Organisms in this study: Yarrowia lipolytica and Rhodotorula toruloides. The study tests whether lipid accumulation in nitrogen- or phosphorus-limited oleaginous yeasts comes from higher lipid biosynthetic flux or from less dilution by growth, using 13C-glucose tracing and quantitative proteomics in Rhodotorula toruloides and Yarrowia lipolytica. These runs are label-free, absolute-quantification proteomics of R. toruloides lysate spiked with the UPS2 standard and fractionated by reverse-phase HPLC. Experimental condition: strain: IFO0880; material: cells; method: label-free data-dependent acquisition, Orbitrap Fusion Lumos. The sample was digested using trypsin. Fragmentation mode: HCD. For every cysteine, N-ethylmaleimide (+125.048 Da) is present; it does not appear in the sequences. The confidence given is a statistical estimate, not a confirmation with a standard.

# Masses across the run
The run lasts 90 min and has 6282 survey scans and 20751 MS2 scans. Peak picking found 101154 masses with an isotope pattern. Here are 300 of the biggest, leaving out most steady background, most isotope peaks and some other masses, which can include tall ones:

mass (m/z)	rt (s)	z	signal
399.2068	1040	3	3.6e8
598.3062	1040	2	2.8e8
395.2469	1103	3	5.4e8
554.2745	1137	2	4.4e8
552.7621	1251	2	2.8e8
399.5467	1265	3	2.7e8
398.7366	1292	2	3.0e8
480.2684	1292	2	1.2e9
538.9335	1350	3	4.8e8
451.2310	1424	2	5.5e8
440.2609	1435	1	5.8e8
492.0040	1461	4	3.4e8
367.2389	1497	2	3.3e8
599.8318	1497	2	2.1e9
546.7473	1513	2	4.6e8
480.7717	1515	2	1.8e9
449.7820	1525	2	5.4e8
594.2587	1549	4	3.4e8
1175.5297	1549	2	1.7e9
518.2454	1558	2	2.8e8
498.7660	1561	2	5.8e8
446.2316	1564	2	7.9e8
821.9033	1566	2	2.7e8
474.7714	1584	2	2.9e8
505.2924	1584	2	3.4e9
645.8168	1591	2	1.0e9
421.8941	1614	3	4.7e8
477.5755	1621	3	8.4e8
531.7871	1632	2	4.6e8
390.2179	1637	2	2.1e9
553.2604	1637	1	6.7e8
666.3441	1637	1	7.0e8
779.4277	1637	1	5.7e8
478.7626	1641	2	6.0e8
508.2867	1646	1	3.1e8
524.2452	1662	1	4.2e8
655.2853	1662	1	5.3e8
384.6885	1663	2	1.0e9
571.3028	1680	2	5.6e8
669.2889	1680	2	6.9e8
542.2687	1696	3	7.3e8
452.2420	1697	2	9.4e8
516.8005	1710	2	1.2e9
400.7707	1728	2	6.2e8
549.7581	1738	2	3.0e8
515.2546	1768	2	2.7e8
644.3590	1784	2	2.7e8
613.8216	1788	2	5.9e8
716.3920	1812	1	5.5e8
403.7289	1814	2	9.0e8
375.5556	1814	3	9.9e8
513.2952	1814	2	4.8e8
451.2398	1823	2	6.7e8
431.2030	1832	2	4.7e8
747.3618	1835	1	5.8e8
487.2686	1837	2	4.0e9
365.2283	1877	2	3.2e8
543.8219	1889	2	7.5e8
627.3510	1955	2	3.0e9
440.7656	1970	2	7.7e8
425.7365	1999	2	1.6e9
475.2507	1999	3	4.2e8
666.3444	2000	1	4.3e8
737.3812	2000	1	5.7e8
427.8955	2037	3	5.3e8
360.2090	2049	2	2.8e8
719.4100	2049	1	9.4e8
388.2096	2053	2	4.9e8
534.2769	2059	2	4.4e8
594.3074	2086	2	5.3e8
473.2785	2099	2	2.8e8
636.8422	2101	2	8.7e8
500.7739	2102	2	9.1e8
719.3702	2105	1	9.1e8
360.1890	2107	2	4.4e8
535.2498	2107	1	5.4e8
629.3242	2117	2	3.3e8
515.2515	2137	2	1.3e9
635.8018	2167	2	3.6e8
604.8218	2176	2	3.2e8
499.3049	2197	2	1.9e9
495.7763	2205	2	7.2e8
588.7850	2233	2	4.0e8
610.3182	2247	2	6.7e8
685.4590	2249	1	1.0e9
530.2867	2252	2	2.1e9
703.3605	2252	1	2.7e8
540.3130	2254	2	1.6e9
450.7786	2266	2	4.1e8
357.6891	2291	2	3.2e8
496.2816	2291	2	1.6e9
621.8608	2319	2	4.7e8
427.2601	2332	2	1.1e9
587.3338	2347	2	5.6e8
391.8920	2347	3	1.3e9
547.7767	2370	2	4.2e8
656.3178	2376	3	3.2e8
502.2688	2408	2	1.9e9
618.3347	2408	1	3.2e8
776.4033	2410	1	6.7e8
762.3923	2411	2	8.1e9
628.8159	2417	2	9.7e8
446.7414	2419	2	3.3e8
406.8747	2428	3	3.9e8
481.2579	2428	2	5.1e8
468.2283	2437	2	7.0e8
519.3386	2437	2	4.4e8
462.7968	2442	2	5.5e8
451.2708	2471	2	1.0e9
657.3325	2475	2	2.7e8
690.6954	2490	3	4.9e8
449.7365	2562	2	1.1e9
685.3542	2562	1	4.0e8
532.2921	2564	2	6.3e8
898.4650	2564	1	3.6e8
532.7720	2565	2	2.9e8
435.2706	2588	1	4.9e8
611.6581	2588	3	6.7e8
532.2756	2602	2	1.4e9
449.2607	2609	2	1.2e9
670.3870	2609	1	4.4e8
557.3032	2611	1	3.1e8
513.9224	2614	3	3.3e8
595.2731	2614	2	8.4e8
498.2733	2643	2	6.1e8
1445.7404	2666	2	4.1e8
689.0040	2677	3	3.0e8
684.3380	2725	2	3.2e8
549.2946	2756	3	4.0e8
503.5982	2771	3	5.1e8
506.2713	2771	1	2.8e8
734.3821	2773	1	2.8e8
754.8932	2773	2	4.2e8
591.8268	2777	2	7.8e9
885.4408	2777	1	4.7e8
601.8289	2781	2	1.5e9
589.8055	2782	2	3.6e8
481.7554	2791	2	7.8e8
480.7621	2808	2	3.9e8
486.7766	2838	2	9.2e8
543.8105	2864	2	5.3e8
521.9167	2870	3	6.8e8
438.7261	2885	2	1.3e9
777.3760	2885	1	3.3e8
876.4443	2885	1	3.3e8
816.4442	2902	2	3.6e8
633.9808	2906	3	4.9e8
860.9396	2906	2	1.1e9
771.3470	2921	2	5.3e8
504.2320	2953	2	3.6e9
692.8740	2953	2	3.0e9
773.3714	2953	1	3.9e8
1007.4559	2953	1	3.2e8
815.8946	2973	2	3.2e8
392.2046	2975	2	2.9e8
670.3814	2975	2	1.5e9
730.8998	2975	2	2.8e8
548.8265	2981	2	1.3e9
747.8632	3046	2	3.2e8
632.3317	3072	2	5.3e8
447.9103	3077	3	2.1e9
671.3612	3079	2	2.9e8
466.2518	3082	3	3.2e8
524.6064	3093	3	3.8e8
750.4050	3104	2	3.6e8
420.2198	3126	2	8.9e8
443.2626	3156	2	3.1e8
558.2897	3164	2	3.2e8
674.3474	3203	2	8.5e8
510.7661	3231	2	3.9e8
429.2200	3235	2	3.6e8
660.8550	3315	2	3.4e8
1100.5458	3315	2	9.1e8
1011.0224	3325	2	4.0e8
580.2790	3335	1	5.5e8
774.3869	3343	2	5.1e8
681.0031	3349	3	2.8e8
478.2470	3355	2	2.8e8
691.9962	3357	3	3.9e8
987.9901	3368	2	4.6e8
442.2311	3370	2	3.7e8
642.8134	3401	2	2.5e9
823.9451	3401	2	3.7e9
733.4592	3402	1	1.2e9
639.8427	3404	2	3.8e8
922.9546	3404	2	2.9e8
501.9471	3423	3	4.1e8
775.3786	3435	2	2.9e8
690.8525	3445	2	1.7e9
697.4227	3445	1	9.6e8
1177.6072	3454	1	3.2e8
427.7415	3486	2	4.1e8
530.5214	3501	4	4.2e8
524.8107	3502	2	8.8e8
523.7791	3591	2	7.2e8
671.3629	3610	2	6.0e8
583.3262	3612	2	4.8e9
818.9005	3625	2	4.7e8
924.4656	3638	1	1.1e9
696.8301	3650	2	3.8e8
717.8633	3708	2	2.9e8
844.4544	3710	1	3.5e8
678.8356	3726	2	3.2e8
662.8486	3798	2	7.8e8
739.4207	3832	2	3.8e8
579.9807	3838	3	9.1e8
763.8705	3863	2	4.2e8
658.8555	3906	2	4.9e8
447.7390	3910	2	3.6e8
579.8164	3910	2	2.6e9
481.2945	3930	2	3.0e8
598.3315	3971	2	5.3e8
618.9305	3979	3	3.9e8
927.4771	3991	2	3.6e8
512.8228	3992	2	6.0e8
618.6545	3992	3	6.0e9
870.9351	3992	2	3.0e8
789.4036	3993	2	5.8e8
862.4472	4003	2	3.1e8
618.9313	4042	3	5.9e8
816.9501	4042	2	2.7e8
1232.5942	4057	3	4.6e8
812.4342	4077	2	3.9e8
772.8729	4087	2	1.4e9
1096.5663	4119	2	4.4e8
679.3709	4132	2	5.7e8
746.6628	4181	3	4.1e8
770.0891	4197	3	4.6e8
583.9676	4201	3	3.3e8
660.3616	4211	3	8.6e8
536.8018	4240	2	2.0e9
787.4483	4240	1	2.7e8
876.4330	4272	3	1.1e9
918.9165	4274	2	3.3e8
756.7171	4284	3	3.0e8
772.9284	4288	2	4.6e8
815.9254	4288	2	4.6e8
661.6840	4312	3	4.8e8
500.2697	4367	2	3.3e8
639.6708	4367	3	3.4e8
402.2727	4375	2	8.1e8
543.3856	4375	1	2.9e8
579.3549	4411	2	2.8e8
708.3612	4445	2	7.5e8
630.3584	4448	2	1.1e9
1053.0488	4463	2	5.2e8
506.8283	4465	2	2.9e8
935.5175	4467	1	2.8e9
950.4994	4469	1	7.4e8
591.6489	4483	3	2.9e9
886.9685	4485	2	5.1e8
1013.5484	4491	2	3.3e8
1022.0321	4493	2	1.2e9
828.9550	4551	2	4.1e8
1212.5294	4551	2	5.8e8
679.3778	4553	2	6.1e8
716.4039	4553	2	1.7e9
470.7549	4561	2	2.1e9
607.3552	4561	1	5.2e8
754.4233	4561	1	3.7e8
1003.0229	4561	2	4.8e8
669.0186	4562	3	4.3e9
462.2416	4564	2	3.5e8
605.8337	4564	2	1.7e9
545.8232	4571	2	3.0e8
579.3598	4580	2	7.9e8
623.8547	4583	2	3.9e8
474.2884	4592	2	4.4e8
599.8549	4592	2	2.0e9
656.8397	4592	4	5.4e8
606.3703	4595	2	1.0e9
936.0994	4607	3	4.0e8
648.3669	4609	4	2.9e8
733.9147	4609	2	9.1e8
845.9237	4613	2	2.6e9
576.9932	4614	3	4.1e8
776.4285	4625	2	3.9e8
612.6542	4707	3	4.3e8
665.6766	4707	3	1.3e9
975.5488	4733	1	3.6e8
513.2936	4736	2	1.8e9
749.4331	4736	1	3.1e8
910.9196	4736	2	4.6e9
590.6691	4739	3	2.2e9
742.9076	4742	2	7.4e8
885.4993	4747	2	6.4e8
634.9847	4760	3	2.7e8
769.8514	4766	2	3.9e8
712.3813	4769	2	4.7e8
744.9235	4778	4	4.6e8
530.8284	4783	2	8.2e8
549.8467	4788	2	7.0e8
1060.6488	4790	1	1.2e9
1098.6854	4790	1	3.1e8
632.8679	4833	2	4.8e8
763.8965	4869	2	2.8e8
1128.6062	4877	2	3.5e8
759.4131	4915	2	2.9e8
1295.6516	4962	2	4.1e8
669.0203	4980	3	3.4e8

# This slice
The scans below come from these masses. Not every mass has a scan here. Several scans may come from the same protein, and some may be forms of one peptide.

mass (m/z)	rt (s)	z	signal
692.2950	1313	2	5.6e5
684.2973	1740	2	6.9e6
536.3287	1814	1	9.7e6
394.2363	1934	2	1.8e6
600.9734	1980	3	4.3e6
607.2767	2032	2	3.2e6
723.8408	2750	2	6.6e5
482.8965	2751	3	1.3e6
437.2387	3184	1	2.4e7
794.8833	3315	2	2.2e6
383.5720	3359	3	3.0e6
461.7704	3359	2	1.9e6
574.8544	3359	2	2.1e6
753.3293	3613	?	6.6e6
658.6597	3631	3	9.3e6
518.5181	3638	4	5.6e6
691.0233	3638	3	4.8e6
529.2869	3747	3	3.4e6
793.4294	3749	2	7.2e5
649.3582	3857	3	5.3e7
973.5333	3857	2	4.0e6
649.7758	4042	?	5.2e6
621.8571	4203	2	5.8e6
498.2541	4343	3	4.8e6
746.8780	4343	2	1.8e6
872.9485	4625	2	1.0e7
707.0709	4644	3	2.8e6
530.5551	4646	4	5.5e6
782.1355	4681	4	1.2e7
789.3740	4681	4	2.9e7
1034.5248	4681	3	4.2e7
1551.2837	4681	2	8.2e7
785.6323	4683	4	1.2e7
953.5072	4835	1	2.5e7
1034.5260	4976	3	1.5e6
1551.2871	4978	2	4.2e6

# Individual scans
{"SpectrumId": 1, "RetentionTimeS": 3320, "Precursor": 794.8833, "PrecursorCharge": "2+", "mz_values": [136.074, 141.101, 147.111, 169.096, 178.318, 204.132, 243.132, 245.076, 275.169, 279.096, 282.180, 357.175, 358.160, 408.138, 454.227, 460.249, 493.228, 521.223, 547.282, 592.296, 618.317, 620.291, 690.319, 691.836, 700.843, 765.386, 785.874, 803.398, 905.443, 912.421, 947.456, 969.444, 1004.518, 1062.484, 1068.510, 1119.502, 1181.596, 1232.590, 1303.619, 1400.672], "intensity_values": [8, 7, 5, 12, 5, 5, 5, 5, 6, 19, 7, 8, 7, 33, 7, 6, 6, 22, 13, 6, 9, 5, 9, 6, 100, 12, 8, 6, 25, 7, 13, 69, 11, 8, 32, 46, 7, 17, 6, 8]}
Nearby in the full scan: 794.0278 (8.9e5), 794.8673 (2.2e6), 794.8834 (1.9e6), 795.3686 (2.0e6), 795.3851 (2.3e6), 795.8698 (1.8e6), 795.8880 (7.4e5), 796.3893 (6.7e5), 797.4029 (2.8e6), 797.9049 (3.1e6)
Explained peaks:
internal-PA-28 141.101
y(1) 147.111
internal-PA 169.096
internal-PAL 282.180
b(4) 357.175
internal-PALGN[Deamidated] 454.227
y(6) 690.319
y(14)-18(2+) 691.836
y(14)(2+) 700.843
p-18(2+) 785.874
y(7) 803.398
y(9) 947.456
y(10) 1062.484
y(11) 1119.502
y(12) 1232.590
y(13) 1303.619
y(14) 1400.672
Likeliest peptide: STPALGN[Deamidated]GSLGNDAWK
Reliability: confident
Lower-ranked matches: none found
Protein: BY PROTMAP: gi|472587295|gb|EMS24794.1| cold-shock DNA-binding domain containing protein [Rhodosporidium toruloides NP11] gi|647401222|emb|CDR47306.1| RHTO0S14e01992g1_1 [Rhodosporidium toruloides] (FGENESH: predicted gene_2.582, A0A0K3CA77)

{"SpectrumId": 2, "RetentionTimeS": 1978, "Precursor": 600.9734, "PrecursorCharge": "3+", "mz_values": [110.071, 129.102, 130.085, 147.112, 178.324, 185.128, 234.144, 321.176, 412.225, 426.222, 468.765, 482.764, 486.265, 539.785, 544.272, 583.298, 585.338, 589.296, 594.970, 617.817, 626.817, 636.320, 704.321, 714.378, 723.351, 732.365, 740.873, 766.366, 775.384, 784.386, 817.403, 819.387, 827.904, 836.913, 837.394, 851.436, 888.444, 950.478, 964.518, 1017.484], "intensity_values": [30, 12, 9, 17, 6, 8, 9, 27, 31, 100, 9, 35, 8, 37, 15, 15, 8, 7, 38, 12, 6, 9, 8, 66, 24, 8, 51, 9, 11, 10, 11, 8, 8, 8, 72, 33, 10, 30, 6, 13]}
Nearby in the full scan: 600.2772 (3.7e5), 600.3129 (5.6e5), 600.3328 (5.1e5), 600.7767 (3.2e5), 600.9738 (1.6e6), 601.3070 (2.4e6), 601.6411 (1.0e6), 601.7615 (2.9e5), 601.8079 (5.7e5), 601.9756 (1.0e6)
Explained peaks:
imm(H) 110.071
y(1)-18 129.102
y(1)-17 130.085
y(1) 147.112
y(2) 234.144
y(3) 321.176
b(7)(2+) 426.222
b(8)(2+) 482.764
b(4) 486.265
b(9)(2+) 539.785
y(10)(2+) 544.272
b(10)(2+) 583.298
b(5) 585.338
p-18(3+) 594.970
b(11)-18(2+) 617.817
b(11)(2+) 626.817
y(6) 636.320
b(6) 714.378
y(7) 723.351
b(13)-17(2+) 732.365
b(13)(2+) 740.873
y(14)(2+) 766.366
b(14)-18(2+) 775.384
b(14)(2+) 784.386
y(8)-18 819.387
b(15)(2+) 827.904
y(8) 837.394
b(7) 851.436
y(9) 950.478
b(8) 964.518
Likeliest peptide: LRSEVEHLNSSLDSSK
Reliability: confident
Lower-ranked matches: none found
Protein: P-loop containing nucleoside triphosphate hydrolase protein (AAT19DRAFT_11721, A0A2S9ZWE1)

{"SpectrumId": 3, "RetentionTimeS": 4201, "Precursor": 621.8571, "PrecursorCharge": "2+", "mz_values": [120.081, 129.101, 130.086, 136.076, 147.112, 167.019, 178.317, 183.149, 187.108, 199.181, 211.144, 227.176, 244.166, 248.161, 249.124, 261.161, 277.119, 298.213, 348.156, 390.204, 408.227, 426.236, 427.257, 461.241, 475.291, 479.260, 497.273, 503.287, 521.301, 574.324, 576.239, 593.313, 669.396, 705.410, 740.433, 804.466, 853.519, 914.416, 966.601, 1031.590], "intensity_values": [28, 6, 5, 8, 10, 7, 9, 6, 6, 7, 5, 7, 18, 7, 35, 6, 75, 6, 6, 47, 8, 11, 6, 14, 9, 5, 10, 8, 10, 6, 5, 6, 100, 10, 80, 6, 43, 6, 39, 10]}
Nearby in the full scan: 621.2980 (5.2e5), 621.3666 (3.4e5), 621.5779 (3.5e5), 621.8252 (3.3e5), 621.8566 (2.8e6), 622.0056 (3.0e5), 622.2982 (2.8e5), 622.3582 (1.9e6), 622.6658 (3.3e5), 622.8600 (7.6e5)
Explained peaks:
imm(F) 120.081
y(1)-18 129.101
y(1)-17 130.086
y(1) 147.112
internal-IP-28 183.149
internal-LL-28 199.181
internal-IP 211.144
internal-LL 227.176
y(2) 244.166
a(2) 249.124
b(2) 277.119
internal-LLA 298.213
b(3) 390.204
internal-PAGSI 426.236
y(9)(2+) 427.257
y(10)-17(2+) 475.291
b(4) 503.287
b(5) 574.324
y(7) 669.396
y(8) 740.433
y(9) 853.519
y(10) 966.601
Likeliest peptide: FELLAPAGSIPK
Reliability: confident
Lower-ranked matches: none found
Protein: P-loop containing nucleoside triphosphate hydrolase protein (AAT19DRAFT_11721, A0A2S9ZWE1)

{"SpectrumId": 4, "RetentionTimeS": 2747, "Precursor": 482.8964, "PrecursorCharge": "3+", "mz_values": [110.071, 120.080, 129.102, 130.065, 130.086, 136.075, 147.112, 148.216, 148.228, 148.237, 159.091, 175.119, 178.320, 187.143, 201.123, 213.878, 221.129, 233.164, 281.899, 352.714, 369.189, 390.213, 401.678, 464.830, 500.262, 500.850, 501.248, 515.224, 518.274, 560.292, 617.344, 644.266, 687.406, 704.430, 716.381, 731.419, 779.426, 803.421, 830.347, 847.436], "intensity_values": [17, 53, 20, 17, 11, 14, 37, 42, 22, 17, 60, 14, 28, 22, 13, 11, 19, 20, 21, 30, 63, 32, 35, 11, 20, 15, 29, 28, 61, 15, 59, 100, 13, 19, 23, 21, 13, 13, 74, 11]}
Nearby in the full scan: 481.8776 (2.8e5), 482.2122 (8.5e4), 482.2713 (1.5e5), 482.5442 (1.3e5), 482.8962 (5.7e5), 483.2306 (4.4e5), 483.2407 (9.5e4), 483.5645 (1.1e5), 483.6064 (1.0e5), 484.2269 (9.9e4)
Explained peaks:
y(1)-18 129.102
y(1)-17 130.086
y(1) 147.112
imm(W) 159.091
y(3) 390.213
y(4)-18 500.262
y(4)-17 501.248
b(5) 515.224
y(4) 518.274
y(5) 617.344
b(6) 644.266
y(6) 803.421
b(7) 830.347
Likeliest peptide: GREGDEWVQGWK
Reliability: confident
Lower-ranked matches: none found
Protein: Cns1/TTC4 wheel domain-containing protein (AAT19DRAFT_10357, A0A2T0A0H6)

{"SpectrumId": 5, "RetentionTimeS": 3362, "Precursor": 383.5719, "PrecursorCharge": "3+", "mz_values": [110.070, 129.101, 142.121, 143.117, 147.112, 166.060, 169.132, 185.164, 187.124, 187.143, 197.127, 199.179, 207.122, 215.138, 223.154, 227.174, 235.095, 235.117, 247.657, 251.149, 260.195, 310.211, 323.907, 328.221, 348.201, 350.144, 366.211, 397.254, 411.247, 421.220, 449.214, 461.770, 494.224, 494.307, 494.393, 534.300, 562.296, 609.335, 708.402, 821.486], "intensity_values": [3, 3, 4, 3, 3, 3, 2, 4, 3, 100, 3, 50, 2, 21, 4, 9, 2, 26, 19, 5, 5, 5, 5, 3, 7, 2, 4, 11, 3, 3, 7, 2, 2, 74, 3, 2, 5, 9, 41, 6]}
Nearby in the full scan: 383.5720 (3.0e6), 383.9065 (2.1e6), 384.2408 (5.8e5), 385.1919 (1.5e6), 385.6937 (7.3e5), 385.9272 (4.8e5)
Explained peaks:
imm(H) 110.070
y(1)-18 129.101
y(1) 147.112
internal-IT-28 187.143
internal-IT-18 197.127
a(2) 199.179
internal-PH-28 207.122
internal-IT 215.138
internal-HI-28 223.154
b(2) 227.174
internal-PH 235.117
y(4)(2+) 247.657
internal-HI 251.149
y(2) 260.195
b(3)-18 310.211
b(3) 328.221
internal-PHI 348.201
internal-DPH 350.144
y(3) 397.254
y(7)(2+) 411.247
internal-VDPH 449.214
y(8)(2+) 461.770
y(4) 494.307
y(5) 609.335
y(6) 708.402
y(7) 821.486
Likeliest peptide: LITIVDPHIK
Reliability: confident
Lower-ranked matches: none found
Protein: Glucosidase 2 subunit beta (FGENESH: predicted gene_12.93, A0A0K3CMZ7)

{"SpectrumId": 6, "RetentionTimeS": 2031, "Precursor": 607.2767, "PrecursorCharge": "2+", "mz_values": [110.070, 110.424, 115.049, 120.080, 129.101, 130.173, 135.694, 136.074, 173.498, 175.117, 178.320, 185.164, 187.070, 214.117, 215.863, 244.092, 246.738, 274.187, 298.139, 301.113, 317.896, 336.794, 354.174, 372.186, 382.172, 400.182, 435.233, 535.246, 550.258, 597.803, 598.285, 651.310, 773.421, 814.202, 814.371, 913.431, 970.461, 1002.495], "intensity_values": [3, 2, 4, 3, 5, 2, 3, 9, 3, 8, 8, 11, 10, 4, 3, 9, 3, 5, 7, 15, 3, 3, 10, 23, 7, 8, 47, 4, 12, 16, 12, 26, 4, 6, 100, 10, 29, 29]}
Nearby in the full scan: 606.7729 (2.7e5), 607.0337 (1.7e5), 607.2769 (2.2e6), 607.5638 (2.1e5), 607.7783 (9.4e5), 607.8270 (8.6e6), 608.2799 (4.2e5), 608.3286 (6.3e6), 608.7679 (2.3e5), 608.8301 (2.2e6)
Explained peaks:
b(2) 115.049
imm(Y) 136.074
y(1) 175.117
internal-GE 187.070
b(3) 244.092
b(4) 301.113
a(5) 372.186
b(5)-18 382.172
b(5) 400.182
y(3) 435.233
y(4) 550.258
y(5) 651.310
y(6) 814.371
y(7) 913.431
y(8) 970.461
Likeliest peptide: GGEGVYTDPYR
Reliability: confident
Lower-ranked matches: none found
Protein: Glucosidase 2 subunit beta (FGENESH: predicted gene_12.93, A0A0K3CMZ7)

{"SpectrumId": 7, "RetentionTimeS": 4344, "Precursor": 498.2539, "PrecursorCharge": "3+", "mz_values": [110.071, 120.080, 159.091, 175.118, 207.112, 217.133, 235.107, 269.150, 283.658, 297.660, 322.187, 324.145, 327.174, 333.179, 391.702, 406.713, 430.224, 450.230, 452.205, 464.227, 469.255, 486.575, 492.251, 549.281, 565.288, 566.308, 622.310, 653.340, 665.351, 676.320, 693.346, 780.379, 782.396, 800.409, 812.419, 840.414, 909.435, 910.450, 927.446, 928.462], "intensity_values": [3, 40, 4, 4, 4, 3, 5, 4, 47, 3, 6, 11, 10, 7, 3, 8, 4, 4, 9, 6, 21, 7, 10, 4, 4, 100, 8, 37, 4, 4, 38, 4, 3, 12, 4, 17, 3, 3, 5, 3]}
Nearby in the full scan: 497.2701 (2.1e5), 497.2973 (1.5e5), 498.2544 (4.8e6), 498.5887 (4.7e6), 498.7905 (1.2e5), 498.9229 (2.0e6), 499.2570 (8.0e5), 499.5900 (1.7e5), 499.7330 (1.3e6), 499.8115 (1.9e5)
Explained peaks:
imm(H) 110.071
imm(F) 120.080
imm(W) 159.091
y(1) 175.118
internal-FS-28 207.112
internal-FS 235.107
y(4)(2+) 283.658
y(2) 322.187
b(2) 324.145
y(5)(2+) 327.174
y(6)-18(2+) 391.702
b(3) 452.205
b(8)(2+) 464.227
y(3) 469.255
p-18(3+) 492.251
y(4)-17 549.281
b(4) 565.288
y(4) 566.308
b(5) 622.310
y(5) 653.340
a(6) 665.351
b(6)-17 676.320
b(6) 693.346
y(6)-18 782.396
y(6) 800.409
a(7) 812.419
b(7) 840.414
b(8)-18 909.435
y(8)-18 910.450
b(8) 927.446
y(8) 928.462
Likeliest peptide: WHQIGAFSPFFR
Reliability: confident
Lower-ranked matches: none found
Protein: Glucosidase 2 subunit beta (FGENESH: predicted gene_12.93, A0A0K3CMZ7)

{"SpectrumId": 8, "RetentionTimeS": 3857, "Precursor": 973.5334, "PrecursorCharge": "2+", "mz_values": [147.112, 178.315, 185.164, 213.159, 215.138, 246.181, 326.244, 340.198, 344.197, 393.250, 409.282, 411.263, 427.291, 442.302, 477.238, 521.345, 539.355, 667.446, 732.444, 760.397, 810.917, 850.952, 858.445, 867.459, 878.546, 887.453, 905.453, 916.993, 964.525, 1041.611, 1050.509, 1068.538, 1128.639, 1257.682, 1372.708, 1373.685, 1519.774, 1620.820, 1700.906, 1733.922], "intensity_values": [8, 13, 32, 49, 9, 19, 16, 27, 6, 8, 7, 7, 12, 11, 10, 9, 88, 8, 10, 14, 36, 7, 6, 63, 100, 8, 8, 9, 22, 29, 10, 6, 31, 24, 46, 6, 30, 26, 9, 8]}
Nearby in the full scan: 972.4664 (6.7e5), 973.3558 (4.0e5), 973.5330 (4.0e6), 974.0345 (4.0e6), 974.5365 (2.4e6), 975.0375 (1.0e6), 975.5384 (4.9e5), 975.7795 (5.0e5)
Explained peaks:
y(1) 147.112
a(2) 185.164
b(2) 213.159
internal-LT 215.138
y(2) 246.181
b(3) 326.244
internal-PNK 340.198
internal-PPVV 393.250
b(4)-18 409.282
b(4) 427.291
y(4) 442.302
internal-LTFD 477.238
y(5) 539.355
y(6) 667.446
y(13)(2+) 760.397
y(14)(2+) 810.917
b(15)(2+) 850.952
y(15)-18(2+) 858.445
y(15)(2+) 867.459
y(8) 878.546
b(8)-18 887.453
b(8) 905.453
y(16)(2+) 916.993
p-18(2+) 964.525
y(9) 1041.611
b(9)-18 1050.509
y(10) 1128.639
y(11) 1257.682
y(12) 1372.708
y(13) 1519.774
y(14) 1620.820
y(15) 1733.922
Likeliest peptide: LVLTFDESYPNKPPVVK
Reliability: confident
Lower-ranked matches: none found
Protein: Ubiquitin-conjugating enzyme E2 A (Rt10032_c09g3864, A0A511KHK4)

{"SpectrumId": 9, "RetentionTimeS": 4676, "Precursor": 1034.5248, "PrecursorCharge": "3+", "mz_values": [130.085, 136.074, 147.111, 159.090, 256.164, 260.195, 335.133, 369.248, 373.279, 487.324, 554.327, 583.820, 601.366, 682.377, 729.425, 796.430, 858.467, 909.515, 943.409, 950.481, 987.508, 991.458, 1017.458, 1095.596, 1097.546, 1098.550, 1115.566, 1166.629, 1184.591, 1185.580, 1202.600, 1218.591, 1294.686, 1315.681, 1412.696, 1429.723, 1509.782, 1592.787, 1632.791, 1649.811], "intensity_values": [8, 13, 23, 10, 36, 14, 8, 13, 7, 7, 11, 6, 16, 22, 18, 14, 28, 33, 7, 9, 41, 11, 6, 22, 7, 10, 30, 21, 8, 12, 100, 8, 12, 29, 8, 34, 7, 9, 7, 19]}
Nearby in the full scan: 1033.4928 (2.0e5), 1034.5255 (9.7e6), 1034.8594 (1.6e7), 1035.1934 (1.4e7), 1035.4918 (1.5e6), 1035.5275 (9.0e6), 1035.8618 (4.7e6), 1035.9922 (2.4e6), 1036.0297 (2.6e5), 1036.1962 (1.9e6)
Explained peaks:
y(1)-17 130.085
imm(Y) 136.074
y(1) 147.111
imm(W) 159.090
b(3) 256.164
y(2) 260.195
internal-GYN 335.133
b(4) 369.248
y(3) 373.279
y(4) 487.324
b(6) 554.327
y(5) 601.366
y(6) 729.425
b(9) 796.430
y(7) 858.467
b(10) 909.515
y(8) 987.508
b(11) 1095.596
y(9)-18 1097.546
y(9)-17 1098.550
y(9) 1115.566
b(12) 1166.629
y(10)-18 1184.591
y(10)-17 1185.580
y(10) 1202.600
b(13) 1294.686
y(11) 1315.681
y(12)-17 1412.696
y(12) 1429.723
b(16) 1509.782
y(13) 1592.787
y(14)-17 1632.791
y(14) 1649.811
Likeliest peptide: AAILGQQGGIWAQSAGYNLSQEEQNNLIK
Reliability: confident
Lower-ranked matches: none found
Protein: Profilin (FGENESH: predicted gene_10.13, A0A061AKI4)

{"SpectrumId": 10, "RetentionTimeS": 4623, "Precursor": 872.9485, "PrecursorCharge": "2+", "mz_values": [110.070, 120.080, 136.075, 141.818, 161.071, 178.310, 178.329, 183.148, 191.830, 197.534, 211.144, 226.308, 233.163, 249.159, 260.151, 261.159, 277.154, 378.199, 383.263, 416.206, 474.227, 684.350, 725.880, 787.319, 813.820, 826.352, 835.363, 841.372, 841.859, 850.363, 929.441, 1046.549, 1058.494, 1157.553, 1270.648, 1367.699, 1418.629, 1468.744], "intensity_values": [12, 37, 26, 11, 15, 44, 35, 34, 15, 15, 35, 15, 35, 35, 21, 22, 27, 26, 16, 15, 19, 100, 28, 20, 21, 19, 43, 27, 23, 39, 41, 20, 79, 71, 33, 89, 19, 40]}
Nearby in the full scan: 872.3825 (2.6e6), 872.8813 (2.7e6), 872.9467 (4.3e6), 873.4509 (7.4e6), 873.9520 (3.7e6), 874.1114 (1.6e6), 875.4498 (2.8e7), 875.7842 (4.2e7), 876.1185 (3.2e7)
Explained peaks:
imm(Y) 136.075
internal-PL-28 183.148
internal-PL 211.144
a(2) 249.159
b(2) 277.154
b(3) 378.199
y(11)(2+) 684.350
y(12)-18(2+) 725.880
y(7) 929.441
y(8) 1058.494
y(9) 1157.553
y(10) 1270.648
y(11) 1367.699
y(12) 1468.744
Likeliest peptide: IYTPLVEECGLQVR
Reliability: probable
Lower-ranked matches: none found
Protein: Pre-rRNA-processing protein PNO1 (FGENESH: predicted gene_6.240, A0A0K3CFV9)

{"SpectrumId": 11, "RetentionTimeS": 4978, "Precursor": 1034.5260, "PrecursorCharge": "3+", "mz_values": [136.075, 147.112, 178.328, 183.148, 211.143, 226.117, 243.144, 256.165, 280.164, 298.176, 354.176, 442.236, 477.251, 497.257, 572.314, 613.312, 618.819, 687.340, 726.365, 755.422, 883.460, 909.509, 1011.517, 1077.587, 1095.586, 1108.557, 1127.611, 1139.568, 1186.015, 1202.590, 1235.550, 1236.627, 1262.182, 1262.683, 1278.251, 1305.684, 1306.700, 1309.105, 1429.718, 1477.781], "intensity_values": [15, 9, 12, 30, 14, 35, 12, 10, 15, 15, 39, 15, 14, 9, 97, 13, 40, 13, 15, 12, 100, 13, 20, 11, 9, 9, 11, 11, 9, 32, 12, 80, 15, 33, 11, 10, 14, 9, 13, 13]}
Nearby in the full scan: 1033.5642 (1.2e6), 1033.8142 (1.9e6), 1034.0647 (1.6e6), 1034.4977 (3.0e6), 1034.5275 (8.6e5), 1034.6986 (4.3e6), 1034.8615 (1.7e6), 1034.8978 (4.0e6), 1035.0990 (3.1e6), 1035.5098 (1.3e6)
The same precursor as scan 9, but 5 min later. Recurring here: that scan's b(3), b(10), b(11), y(1), y(10) and y(12).
Explained peaks:
imm(Y) 136.075
y(1) 147.112
b(3) 256.165
b(10) 909.509
b(11) 1095.586
y(10) 1202.590
y(12) 1429.718
Likeliest peptide: AAILGQQGGIWAQSAGYNLSQEEQNNLIK
Reliability: possible
Lower-ranked matches: none found
Protein: Profilin (FGENESH: predicted gene_10.13, A0A061AKI4), if the peptide is right

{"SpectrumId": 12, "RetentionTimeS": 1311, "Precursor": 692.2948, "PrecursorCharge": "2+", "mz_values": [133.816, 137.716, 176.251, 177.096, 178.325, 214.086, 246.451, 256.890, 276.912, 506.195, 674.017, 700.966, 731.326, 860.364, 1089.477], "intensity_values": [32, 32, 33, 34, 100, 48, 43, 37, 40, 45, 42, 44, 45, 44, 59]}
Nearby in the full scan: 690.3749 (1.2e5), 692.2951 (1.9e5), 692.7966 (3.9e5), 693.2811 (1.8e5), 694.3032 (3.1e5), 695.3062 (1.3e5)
Explained peaks:
internal-M[Oxidation]TQE 506.195
y(7) 731.326
y(8) 860.364
y(10) 1089.477
Likeliest peptide: FM[Oxidation]TQESGADEPR
Reliability: probable
Lower-ranked matches: none found
Protein: BY PROTMAP: gi|472585697|gb|EMS23248.1| mitochondrial NAD+ transporter [Rhodosporidium toruloides NP11] gi|647400616|emb|CDR46254.1| RHTO0S12e02102g1_1 [Rhodosporidium toruloides] (FGENESH: predicted gene_14.189, A0A0K3CP83)

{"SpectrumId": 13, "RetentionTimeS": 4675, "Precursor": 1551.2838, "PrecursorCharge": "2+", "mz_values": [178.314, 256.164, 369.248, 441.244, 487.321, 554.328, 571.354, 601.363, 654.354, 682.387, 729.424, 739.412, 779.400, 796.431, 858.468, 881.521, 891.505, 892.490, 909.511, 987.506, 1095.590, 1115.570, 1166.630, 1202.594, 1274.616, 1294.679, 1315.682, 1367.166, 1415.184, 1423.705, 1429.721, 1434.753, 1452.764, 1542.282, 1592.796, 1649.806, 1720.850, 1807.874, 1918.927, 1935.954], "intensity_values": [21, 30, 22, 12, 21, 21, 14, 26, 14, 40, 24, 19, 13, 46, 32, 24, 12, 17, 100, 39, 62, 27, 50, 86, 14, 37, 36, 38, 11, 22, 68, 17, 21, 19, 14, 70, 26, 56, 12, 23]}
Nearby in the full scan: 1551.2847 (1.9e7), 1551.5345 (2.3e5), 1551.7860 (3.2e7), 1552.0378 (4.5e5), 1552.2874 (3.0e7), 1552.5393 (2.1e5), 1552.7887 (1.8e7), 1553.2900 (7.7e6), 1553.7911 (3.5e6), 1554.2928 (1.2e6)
Same neutral mass as scan 9, in a different charge state and at about the same time. The peaks in common include that scan's y(7), y(8), y(9), y(10), y(11), y(12), y(13) and y(14).
Explained peaks:
b(3) 256.164
b(4) 369.248
y(4) 487.321
b(6) 554.328
y(5) 601.363
b(7) 682.387
y(6) 729.424
b(8) 739.412
b(9)-17 779.400
b(9) 796.431
y(7) 858.468
a(10) 881.521
b(10)-18 891.505
b(10)-17 892.490
b(10) 909.511
y(8) 987.506
b(11) 1095.590
y(9) 1115.570
b(12) 1166.630
y(10) 1202.594
y(23)(2+) 1274.616
b(13) 1294.679
y(11) 1315.682
y(25)(2+) 1367.166
y(26)-17(2+) 1415.184
y(26)(2+) 1423.705
y(12) 1429.721
b(15)-18 1434.753
b(15) 1452.764
p-18(2+) 1542.282
y(13) 1592.796
y(14) 1649.806
y(15) 1720.850
y(16) 1807.874
y(17)-17 1918.927
y(17) 1935.954
Likeliest peptide: AAILGQQGGIWAQSAGYNLSQEEQNNLIK
Reliability: confident
Lower-ranked matches: none found
Protein: Profilin (FGENESH: predicted gene_10.13, A0A061AKI4)

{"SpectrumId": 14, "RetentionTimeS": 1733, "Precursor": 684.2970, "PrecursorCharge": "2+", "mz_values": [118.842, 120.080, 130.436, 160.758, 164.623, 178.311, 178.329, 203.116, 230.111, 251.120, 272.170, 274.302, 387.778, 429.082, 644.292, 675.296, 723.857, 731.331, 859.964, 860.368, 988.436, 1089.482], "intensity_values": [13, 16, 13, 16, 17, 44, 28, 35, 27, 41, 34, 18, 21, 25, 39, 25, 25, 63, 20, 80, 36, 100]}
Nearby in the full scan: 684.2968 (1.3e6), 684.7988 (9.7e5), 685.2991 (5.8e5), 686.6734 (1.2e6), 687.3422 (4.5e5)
Against scan 12, the neutral mass is about 16.00 Da lighter. Shared peaks include scan 12's y(7), y(8) and y(10).
Explained peaks:
imm(F) 120.080
internal-TQ 230.111
a(2) 251.120
y(2) 272.170
y(6) 644.292
p-18(2+) 675.296
y(7) 731.331
y(8) 860.368
y(9) 988.436
y(10) 1089.482
Likeliest peptide: FMTQESGADEPR
Reliability: confident
Lower-ranked matches: none found
Protein: BY PROTMAP: gi|472585697|gb|EMS23248.1| mitochondrial NAD+ transporter [Rhodosporidium toruloides NP11] gi|647400616|emb|CDR46254.1| RHTO0S12e02102g1_1 [Rhodosporidium toruloides] (FGENESH: predicted gene_14.189, A0A0K3CP83)

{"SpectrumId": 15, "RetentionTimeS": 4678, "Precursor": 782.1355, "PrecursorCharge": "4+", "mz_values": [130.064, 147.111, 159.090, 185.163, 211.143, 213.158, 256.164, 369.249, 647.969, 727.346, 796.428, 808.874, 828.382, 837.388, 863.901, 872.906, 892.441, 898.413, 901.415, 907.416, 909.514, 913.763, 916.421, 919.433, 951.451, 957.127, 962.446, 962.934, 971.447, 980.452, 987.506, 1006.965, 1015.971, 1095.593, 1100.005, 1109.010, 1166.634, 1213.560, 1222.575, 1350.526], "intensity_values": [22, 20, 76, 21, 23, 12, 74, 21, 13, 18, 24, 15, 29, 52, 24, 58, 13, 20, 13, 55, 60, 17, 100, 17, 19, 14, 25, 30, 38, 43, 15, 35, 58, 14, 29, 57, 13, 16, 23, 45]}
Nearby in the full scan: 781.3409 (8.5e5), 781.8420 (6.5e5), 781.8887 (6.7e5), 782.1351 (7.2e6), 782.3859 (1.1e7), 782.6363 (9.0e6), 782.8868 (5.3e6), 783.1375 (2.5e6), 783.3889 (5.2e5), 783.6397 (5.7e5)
Explained peaks:
y(1) 147.111
imm(W) 159.090
b(3) 256.164
b(4) 369.249
y(12)(2+) 727.346
b(9) 796.428
y(13)(2+) 808.874
y(14)-18(2+) 828.382
y(14)(2+) 837.388
y(15)-18(2+) 863.901
y(15)(2+) 872.906
y(16)-18(2+) 907.416
b(10) 909.514
y(16)(2+) 916.421
y(17)-18(2+) 971.447
y(17)(2+) 980.452
y(18)-18(2+) 1006.965
y(18)(2+) 1015.971
b(11) 1095.593
y(19)-18(2+) 1100.005
y(19)(2+) 1109.010
b(12) 1166.634
y(22)-18(2+) 1213.560
y(22)(2+) 1222.575
Likeliest peptide: AAILGQQGGIWAQSAGYNLSQEEQNNLIK with an aluminium ion in place of three protons (+23.958 Da) (unlocalised)
Reliability: possible
Lower-ranked matches: none found
Protein: Profilin (FGENESH: predicted gene_10.13, A0A061AKI4), if the peptide is right

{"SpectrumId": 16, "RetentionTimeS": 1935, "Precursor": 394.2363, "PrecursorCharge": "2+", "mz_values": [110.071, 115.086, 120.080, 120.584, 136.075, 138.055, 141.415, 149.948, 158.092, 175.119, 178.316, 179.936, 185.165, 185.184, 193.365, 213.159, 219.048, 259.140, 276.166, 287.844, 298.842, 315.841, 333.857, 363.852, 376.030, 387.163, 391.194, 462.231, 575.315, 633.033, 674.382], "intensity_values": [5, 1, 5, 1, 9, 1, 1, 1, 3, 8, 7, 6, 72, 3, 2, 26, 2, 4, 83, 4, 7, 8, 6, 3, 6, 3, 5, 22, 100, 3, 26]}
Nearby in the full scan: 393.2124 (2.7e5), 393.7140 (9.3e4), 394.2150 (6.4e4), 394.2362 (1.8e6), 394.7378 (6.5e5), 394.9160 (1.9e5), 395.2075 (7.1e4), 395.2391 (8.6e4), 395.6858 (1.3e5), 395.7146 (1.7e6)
Explained peaks:
y(1)-17 158.092
y(1) 175.119
a(2) 185.165
b(2) 213.159
y(2)-17 259.140
y(2) 276.166
y(3) 391.194
y(4) 462.231
y(5) 575.315
y(6) 674.382
Likeliest peptide: IVLADTR
Reliability: likely
Lower-ranked matches: IVIADTR (unlikely)
Protein: Pre-rRNA-processing protein PNO1 (FGENESH: predicted gene_6.240, A0A0K3CFV9)

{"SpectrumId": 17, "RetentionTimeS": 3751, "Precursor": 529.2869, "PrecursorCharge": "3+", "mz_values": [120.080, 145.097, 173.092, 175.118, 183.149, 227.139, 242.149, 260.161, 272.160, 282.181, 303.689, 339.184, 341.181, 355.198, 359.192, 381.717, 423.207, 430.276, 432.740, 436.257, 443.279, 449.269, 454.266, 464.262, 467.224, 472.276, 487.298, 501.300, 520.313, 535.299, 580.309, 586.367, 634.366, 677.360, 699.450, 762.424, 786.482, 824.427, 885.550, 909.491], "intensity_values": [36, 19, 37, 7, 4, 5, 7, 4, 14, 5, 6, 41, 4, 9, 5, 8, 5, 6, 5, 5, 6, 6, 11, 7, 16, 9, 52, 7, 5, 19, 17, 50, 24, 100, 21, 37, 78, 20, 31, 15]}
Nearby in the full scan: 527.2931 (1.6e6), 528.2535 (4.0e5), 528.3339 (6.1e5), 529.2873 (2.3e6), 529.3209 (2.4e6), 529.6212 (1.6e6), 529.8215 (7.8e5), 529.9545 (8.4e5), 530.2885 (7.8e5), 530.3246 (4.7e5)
Explained peaks:
imm(F) 120.080
y(1) 175.118
y(5)(2+) 339.184
b(8)(2+) 381.717
b(5) 464.262
y(3) 467.224
b(6) 535.299
y(4) 580.309
b(7) 634.366
y(5) 677.360
b(8) 762.424
y(6) 824.427
b(9) 909.491
Likeliest peptide: GVAHVAVQFPLYER
Reliability: confident
Lower-ranked matches: none found
Protein: BY PROTMAP: gi|472585697|gb|EMS23248.1| mitochondrial NAD+ transporter [Rhodosporidium toruloides NP11] gi|647400616|emb|CDR46254.1| RHTO0S12e02102g1_1 [Rhodosporidium toruloides] (FGENESH: predicted gene_14.189, A0A0K3CP83)

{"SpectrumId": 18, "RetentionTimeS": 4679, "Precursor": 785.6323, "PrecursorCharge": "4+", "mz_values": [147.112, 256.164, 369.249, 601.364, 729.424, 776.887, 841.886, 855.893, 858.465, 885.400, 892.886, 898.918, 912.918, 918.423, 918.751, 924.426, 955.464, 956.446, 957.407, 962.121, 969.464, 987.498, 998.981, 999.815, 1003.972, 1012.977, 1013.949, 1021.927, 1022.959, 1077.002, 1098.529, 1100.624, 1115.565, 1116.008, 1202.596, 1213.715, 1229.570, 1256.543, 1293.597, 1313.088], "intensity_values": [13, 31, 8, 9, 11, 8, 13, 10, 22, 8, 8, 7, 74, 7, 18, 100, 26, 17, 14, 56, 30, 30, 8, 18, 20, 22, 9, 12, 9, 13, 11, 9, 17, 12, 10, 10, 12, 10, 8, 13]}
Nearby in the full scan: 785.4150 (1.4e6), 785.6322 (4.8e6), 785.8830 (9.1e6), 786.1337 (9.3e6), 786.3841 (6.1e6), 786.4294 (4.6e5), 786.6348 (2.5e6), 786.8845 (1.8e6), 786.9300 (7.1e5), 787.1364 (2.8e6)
Explained peaks: -
Likeliest peptide: no reliable match

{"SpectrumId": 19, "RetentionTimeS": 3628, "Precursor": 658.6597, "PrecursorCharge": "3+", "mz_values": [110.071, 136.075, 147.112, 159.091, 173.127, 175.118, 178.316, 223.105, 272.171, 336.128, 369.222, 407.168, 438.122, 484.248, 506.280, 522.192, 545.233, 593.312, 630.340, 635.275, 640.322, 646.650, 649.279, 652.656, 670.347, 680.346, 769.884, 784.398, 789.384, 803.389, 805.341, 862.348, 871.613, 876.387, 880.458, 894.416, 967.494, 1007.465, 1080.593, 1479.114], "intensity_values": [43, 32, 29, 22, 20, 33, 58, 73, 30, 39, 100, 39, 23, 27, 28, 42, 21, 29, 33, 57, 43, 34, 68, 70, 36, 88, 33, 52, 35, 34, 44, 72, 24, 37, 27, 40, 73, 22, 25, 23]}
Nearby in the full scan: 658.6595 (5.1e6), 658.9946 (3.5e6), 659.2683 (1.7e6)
Explained peaks:
imm(H) 110.071
y(1) 175.118
y(2) 272.171
b(3) 336.128
y(3) 369.222
b(4) 407.168
y(9)(2+) 484.248
y(4) 506.280
b(5) 522.192
y(5) 593.312
b(6) 635.275
p-18(3+) 652.656
y(13)(2+) 670.347
y(6) 680.346
y(15)(2+) 784.398
b(8)-18 805.341
b(9)-18 876.387
y(8) 880.458
y(9) 967.494
b(10) 1007.465
Likeliest peptide: [Gln->pyro-Glu]-QSHADLSTAISSLSSHPPR
Reliability: confident
Lower-ranked matches: none found
Protein: BY PROTMAP: gi|472585030|gb|EMS22596.1| oxysterol-binding protein [Rhodosporidium toruloides NP11] gi|647403349|emb|CDR49477.1| RHTO0S27e00518g1_1 [Rhodosporidium toruloides] (FGENESH: predicted gene_6.32, A0A0K3CBX3)

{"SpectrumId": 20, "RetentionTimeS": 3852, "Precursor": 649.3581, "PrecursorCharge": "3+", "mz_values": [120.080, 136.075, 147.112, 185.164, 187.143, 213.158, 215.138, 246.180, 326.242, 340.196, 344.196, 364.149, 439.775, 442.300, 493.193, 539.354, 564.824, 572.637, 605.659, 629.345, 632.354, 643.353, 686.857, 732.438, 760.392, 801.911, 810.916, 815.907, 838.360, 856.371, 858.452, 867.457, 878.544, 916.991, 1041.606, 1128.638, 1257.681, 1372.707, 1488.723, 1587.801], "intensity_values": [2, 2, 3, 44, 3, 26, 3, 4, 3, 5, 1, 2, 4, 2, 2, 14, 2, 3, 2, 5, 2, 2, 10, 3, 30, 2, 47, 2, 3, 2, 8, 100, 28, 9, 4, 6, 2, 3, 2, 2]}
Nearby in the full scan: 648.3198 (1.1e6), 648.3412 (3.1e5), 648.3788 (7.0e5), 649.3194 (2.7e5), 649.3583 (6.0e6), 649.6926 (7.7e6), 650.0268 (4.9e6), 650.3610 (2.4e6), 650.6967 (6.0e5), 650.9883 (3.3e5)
Same neutral mass as scan 8, at another charge and at about the same time. Shared peaks include scan 8's y(9), y(10), y(11), y(12), y(13)(2+), y(14)(2+), y(15)(2+) and y(16)(2+).
Explained peaks:
imm(F) 120.080
imm(Y) 136.075
y(1) 147.112
a(2) 185.164
internal-LT-28 187.143
b(2) 213.158
internal-LT 215.138
y(2) 246.180
b(3) 326.242
internal-PNK 340.196
internal-TFD 364.149
y(8)(2+) 439.775
y(4) 442.300
internal-TFDE 493.193
y(5) 539.354
y(10)(2+) 564.824
y(11)(2+) 629.345
p-18(3+) 643.353
y(12)(2+) 686.857
y(13)(2+) 760.392
y(14)-18(2+) 801.911
y(14)(2+) 810.916
y(15)-18(2+) 858.452
y(15)(2+) 867.457
y(8) 878.544
y(16)(2+) 916.991
y(9) 1041.606
y(10) 1128.638
y(11) 1257.681
y(12) 1372.707
Likeliest peptide: LVLTFDESYPNKPPVVK
Reliability: confident
Lower-ranked matches: none found
Protein: Ubiquitin-conjugating enzyme E2 A (Rt10032_c09g3864, A0A511KHK4)

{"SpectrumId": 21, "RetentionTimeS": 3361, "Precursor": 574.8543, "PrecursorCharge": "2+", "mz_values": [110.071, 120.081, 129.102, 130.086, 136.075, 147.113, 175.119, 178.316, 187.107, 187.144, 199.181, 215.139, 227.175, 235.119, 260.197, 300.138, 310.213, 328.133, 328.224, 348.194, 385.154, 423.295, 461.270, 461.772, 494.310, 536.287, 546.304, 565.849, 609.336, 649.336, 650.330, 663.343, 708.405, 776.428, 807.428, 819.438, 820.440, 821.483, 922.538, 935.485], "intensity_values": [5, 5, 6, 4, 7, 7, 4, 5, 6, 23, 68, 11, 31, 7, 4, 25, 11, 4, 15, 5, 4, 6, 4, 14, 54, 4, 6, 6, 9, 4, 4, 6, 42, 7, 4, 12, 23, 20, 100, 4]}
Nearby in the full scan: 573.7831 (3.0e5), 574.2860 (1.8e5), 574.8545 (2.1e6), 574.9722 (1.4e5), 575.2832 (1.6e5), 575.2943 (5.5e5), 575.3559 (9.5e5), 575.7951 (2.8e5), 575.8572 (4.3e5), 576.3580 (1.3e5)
The same neutral mass as scan 5, in a different charge state and at about the same time. Shared peaks include that scan's b(3), y(1), y(2), y(4), y(5), y(6), y(7) and y(8)(2+).
Explained peaks:
imm(H) 110.071
y(1)-18 129.102
y(1)-17 130.086
y(1) 147.113
internal-IT-28 187.144
a(2) 199.181
internal-IT 215.139
b(2) 227.175
internal-PH 235.119
y(2) 260.197
b(3)-18 310.213
b(3) 328.224
b(4)-18 423.295
y(8)(2+) 461.772
y(4) 494.310
p-18(2+) 565.849
y(5) 609.336
y(6) 708.405
y(7) 821.483
y(8) 922.538
Likeliest peptide: LITIVDPHIK
Reliability: confident
Lower-ranked matches: none found
Protein: Glucosidase 2 subunit beta (FGENESH: predicted gene_12.93, A0A0K3CMZ7)

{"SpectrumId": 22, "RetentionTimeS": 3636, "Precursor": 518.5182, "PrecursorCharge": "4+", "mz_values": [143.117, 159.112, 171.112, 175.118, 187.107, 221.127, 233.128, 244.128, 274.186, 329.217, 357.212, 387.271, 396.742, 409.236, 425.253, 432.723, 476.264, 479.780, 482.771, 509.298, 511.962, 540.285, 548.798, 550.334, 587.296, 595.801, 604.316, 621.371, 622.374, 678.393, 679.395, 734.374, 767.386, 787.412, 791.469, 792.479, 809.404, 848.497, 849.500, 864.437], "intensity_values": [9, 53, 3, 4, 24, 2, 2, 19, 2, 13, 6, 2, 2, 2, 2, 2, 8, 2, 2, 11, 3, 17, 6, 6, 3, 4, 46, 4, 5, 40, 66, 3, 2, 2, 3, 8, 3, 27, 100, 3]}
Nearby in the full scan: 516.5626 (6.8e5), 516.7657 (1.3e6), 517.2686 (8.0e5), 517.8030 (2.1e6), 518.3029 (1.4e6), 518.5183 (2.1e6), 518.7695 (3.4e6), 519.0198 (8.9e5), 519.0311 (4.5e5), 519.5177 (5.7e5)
Explained peaks:
y(1) 175.118
b(6)(2+) 409.236
y(7)(2+) 432.723
y(4) 476.264
b(7)(2+) 482.771
b(8)(2+) 540.285
y(5)-17 587.296
b(9)-17(2+) 595.801
b(11)(2+) 734.374
y(6) 767.386
y(7) 864.437
Likeliest peptide: RREVYLFDQPYQGIMR
Reliability: confident
Lower-ranked matches: none found
Protein: Glucosidase 2 subunit beta (FGENESH: predicted gene_12.93, A0A0K3CMZ7)

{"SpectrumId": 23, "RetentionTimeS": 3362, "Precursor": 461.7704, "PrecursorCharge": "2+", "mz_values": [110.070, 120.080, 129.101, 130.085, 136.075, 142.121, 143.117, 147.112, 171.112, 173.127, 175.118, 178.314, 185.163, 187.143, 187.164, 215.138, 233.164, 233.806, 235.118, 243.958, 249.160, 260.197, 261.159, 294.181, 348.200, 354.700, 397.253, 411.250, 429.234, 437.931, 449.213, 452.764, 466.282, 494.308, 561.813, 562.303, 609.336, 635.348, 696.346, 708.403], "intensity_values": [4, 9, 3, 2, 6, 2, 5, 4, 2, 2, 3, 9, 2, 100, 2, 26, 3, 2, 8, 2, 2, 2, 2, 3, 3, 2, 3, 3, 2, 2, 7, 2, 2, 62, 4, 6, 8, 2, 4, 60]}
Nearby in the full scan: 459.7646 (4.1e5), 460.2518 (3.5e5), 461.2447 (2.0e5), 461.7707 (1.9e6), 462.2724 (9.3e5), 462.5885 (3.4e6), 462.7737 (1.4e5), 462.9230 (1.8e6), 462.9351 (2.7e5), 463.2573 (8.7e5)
Against scan 5, this peptide measures about 226.17 Da lighter. The two peak together, so the shorter may have broken off the longer in the ion source. Shared peaks include that scan's y(1), y(2), y(3), y(4), y(5), y(6) and y(7)(2+).
Explained peaks:
imm(H) 110.070
y(1)-18 129.101
y(1)-17 130.085
y(1) 147.112
a(2) 187.143
b(2) 215.138
internal-PH 235.118
y(2) 260.197
internal-PHI 348.200
y(6)(2+) 354.700
y(3) 397.253
y(7)(2+) 411.250
b(4) 429.234
internal-VDPH 449.213
p-18(2+) 452.764
y(4) 494.308
y(5) 609.336
y(6) 708.403
Likeliest peptide: TIVDPHIK
Reliability: confident
Lower-ranked matches: none found
Protein: Glucosidase 2 subunit beta (FGENESH: predicted gene_12.93, A0A0K3CMZ7)

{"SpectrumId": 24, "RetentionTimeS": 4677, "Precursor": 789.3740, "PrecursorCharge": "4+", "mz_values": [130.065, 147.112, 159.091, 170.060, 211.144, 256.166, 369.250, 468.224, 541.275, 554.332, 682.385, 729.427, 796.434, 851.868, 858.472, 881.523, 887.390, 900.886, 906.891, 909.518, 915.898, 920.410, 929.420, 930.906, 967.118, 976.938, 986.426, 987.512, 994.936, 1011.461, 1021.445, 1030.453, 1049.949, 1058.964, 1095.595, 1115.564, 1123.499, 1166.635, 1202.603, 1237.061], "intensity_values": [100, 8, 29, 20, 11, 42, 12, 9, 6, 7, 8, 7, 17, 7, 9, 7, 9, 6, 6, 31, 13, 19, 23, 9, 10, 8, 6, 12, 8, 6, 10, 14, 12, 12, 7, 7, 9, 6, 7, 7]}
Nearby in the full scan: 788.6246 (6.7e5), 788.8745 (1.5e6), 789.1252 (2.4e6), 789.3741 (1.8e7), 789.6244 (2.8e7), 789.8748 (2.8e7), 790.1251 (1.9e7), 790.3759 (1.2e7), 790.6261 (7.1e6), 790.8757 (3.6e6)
Explained peaks: -
Likeliest peptide: no reliable match

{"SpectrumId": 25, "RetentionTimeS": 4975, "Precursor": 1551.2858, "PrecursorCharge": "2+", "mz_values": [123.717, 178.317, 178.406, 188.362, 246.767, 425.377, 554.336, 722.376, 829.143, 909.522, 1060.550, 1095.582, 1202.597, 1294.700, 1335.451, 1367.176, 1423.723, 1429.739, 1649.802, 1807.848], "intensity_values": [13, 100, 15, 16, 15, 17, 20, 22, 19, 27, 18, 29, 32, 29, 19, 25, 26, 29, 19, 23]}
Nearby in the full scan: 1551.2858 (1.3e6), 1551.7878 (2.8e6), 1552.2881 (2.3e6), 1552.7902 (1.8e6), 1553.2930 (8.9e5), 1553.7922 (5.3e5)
Same precursor as scan 13, but 5 min later. Recurring here: scan 13's b(10), b(11), b(13), y(10), y(12), y(14), y(25)(2+) and y(26)(2+).
Explained peaks:
b(6) 554.336
b(8)-17 722.376
b(10) 909.522
b(11) 1095.582
y(10) 1202.597
b(13) 1294.700
y(25)(2+) 1367.176
y(26)(2+) 1423.723
y(12) 1429.739
y(14) 1649.802
Likeliest peptide: AAILGQQGGIWAQSAGYNLSQEEQNNLIK
Reliability: probable
Lower-ranked matches: none found
Protein: Profilin (FGENESH: predicted gene_10.13, A0A061AKI4)

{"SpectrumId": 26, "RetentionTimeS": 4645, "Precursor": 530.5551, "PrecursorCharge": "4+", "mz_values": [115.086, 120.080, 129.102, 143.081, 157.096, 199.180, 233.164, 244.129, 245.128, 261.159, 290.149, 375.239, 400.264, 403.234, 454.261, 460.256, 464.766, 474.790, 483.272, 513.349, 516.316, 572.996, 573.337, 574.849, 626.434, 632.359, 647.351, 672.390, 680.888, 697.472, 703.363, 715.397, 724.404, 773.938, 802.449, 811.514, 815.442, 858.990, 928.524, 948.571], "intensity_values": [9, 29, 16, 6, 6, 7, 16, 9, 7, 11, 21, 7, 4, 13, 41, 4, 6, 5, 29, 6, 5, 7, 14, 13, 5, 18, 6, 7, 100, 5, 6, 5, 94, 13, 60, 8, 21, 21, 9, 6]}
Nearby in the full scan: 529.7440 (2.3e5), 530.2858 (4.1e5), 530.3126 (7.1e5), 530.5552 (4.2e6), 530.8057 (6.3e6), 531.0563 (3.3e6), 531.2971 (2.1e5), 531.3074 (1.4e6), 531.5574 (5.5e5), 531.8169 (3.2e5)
Explained peaks:
a(2) 115.086
imm(F) 120.080
y(1)-18 129.102
b(2) 143.081
internal-GV 157.096
y(6)(3+) 233.164
internal-GVS 244.129
internal-FL 261.159
b(3) 290.149
a(4) 375.239
y(3) 400.264
b(4) 403.234
y(12)(3+) 454.261
y(8)(2+) 474.790
y(13)(3+) 483.272
y(4) 513.349
b(5) 516.316
y(16)(3+) 572.996
b(6) 573.337
y(10)(2+) 574.849
y(5) 626.434
y(11)(2+) 632.359
y(12)(2+) 680.888
y(6) 697.472
b(14)-17(2+) 703.363
y(13)-18(2+) 715.397
y(13)(2+) 724.404
y(14)(2+) 773.938
y(15)(2+) 802.449
y(7) 811.514
y(16)(2+) 858.990
y(8) 948.571
Likeliest peptide: AAFLLGVSPDSLHNALLRPK
Reliability: confident
Lower-ranked matches: none found
Protein: P-loop containing nucleoside triphosphate hydrolase protein (AAT19DRAFT_11721, A0A2S9ZWE1)

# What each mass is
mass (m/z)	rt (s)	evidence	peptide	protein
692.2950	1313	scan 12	FM[Oxidation]TQESGADEPR	BY PROTMAP: gi|472585697|gb|EMS23248.1| mitochondrial NAD+ transporter [Rhodosporidium toruloides NP11] gi|647400616|emb|CDR46254.1| RHTO0S12e02102g1_1 [Rhodosporidium toruloides] (A0A0K3CP83)
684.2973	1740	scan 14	FMTQESGADEPR	BY PROTMAP: gi|472585697|gb|EMS23248.1| mitochondrial NAD+ transporter [Rhodosporidium toruloides NP11] gi|647400616|emb|CDR46254.1| RHTO0S12e02102g1_1 [Rhodosporidium toruloides] (A0A0K3CP83)
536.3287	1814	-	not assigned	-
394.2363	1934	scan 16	IVLADTR (I or L uncertain)	Pre-rRNA-processing protein PNO1 (A0A0K3CFV9)
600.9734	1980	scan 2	LRSEVEHLNSSLDSSK	P-loop containing nucleoside triphosphate hydrolase protein (A0A2S9ZWE1)
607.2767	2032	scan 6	GGEGVYTDPYR	Glucosidase 2 subunit beta (A0A0K3CMZ7)
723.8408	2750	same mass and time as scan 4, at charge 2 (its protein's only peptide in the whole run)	GREGDEWVQGWK	Cns1/TTC4 wheel domain-containing protein (A0A2T0A0H6) (rests on one peptide)
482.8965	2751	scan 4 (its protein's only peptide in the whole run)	GREGDEWVQGWK	Cns1/TTC4 wheel domain-containing protein (A0A2T0A0H6) (rests on one peptide)
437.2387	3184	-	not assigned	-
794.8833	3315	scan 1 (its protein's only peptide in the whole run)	STPALGN[Deamidated]GSLGNDAWK	BY PROTMAP: gi|472587295|gb|EMS24794.1| cold-shock DNA-binding domain containing protein [Rhodosporidium toruloides NP11] gi|647401222|emb|CDR47306.1| RHTO0S14e01992g1_1 [Rhodosporidium toruloides] (A0A0K3CA77) (rests on one peptide)
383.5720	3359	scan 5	LITIVDPHIK	Glucosidase 2 subunit beta (A0A0K3CMZ7)
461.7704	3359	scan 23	TIVDPHIK	Glucosidase 2 subunit beta (A0A0K3CMZ7)
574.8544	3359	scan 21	LITIVDPHIK	Glucosidase 2 subunit beta (A0A0K3CMZ7)
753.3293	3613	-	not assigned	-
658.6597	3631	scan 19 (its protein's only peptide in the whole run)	[Gln->pyro-Glu]-QSHADLSTAISSLSSHPPR	BY PROTMAP: gi|472585030|gb|EMS22596.1| oxysterol-binding protein [Rhodosporidium toruloides NP11] gi|647403349|emb|CDR49477.1| RHTO0S27e00518g1_1 [Rhodosporidium toruloides] (A0A0K3CBX3) (rests on one peptide)
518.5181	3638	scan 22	RREVYLFDQPYQGIMR	Glucosidase 2 subunit beta (A0A0K3CMZ7)
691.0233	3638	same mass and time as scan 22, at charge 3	RREVYLFDQPYQGIMR	Glucosidase 2 subunit beta (A0A0K3CMZ7)
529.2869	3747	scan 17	GVAHVAVQFPLYER	BY PROTMAP: gi|472585697|gb|EMS23248.1| mitochondrial NAD+ transporter [Rhodosporidium toruloides NP11] gi|647400616|emb|CDR46254.1| RHTO0S12e02102g1_1 [Rhodosporidium toruloides] (A0A0K3CP83)
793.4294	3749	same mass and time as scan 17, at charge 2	GVAHVAVQFPLYER	BY PROTMAP: gi|472585697|gb|EMS23248.1| mitochondrial NAD+ transporter [Rhodosporidium toruloides NP11] gi|647400616|emb|CDR46254.1| RHTO0S12e02102g1_1 [Rhodosporidium toruloides] (A0A0K3CP83)
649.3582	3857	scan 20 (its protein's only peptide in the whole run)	LVLTFDESYPNKPPVVK	Ubiquitin-conjugating enzyme E2 A (A0A511KHK4) (rests on one peptide)
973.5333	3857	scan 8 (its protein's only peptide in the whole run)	LVLTFDESYPNKPPVVK	Ubiquitin-conjugating enzyme E2 A (A0A511KHK4) (rests on one peptide)
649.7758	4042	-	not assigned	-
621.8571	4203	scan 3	FELLAPAGSIPK	P-loop containing nucleoside triphosphate hydrolase protein (A0A2S9ZWE1)
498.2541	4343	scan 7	WHQIGAFSPFFR	Glucosidase 2 subunit beta (A0A0K3CMZ7)
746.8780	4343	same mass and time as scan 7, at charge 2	WHQIGAFSPFFR	Glucosidase 2 subunit beta (A0A0K3CMZ7)
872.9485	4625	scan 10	IYTPLVEECGLQVR	Pre-rRNA-processing protein PNO1 (A0A0K3CFV9)
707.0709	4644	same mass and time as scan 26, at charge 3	AAFLLGVSPDSLHNALLRPK	P-loop containing nucleoside triphosphate hydrolase protein (A0A2S9ZWE1)
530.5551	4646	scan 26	AAFLLGVSPDSLHNALLRPK	P-loop containing nucleoside triphosphate hydrolase protein (A0A2S9ZWE1)
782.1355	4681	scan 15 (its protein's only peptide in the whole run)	AAILGQQGGIWAQSAGYNLSQEEQNNLIK + an aluminium ion in place of three protons (+23.958 Da) (site open) (only a guess)	Profilin (A0A061AKI4), if the peptide is right (rests on one peptide)
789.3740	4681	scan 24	not assigned	-
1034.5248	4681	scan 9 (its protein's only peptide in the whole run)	AAILGQQGGIWAQSAGYNLSQEEQNNLIK	Profilin (A0A061AKI4) (rests on one peptide)
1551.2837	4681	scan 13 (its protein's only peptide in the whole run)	AAILGQQGGIWAQSAGYNLSQEEQNNLIK	Profilin (A0A061AKI4) (rests on one peptide)
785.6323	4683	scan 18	not assigned	-
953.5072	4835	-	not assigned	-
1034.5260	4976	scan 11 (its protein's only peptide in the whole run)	AAILGQQGGIWAQSAGYNLSQEEQNNLIK (uncertain)	Profilin (A0A061AKI4), if the peptide is right (rests on one peptide)
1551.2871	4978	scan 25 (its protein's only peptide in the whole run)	AAILGQQGGIWAQSAGYNLSQEEQNNLIK	Profilin (A0A061AKI4) (rests on one peptide)

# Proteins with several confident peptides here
- Scans 2, 3 and 26: 3 peptides of P-loop containing nucleoside triphosphate hydrolase protein (AAT19DRAFT_11721, A0A2S9ZWE1). These scans cover residues 404-423, 752-763 and 1510-1525 of its 1638 residues.
- Scans 5, 6, 7, 21, 22 and 23: 5 peptides of Glucosidase 2 subunit beta (FGENESH: predicted gene_12.93, A0A0K3CMZ7). These scans cover residues 290-300, 492-501, 693-704 and 713-728 of its 1499 residues.
- Scans 10 and 16: 2 peptides of Pre-rRNA-processing protein PNO1 (FGENESH: predicted gene_6.240, A0A0K3CFV9). These scans cover residues 184-197 and 291-297 of its 341 residues.
- Scans 12, 14 and 17: 2 peptides of BY PROTMAP: gi|472585697|gb|EMS23248.1| mitochondrial NAD+ transporter [Rhodosporidium toruloides NP11] gi|647400616|emb|CDR46254.1| RHTO0S12e02102g1_1 [Rhodosporidium toruloides] (FGENESH: predicted gene_14.189, A0A0K3CP83). These scans cover residues 145-156 and 186-199 of its 339 residues.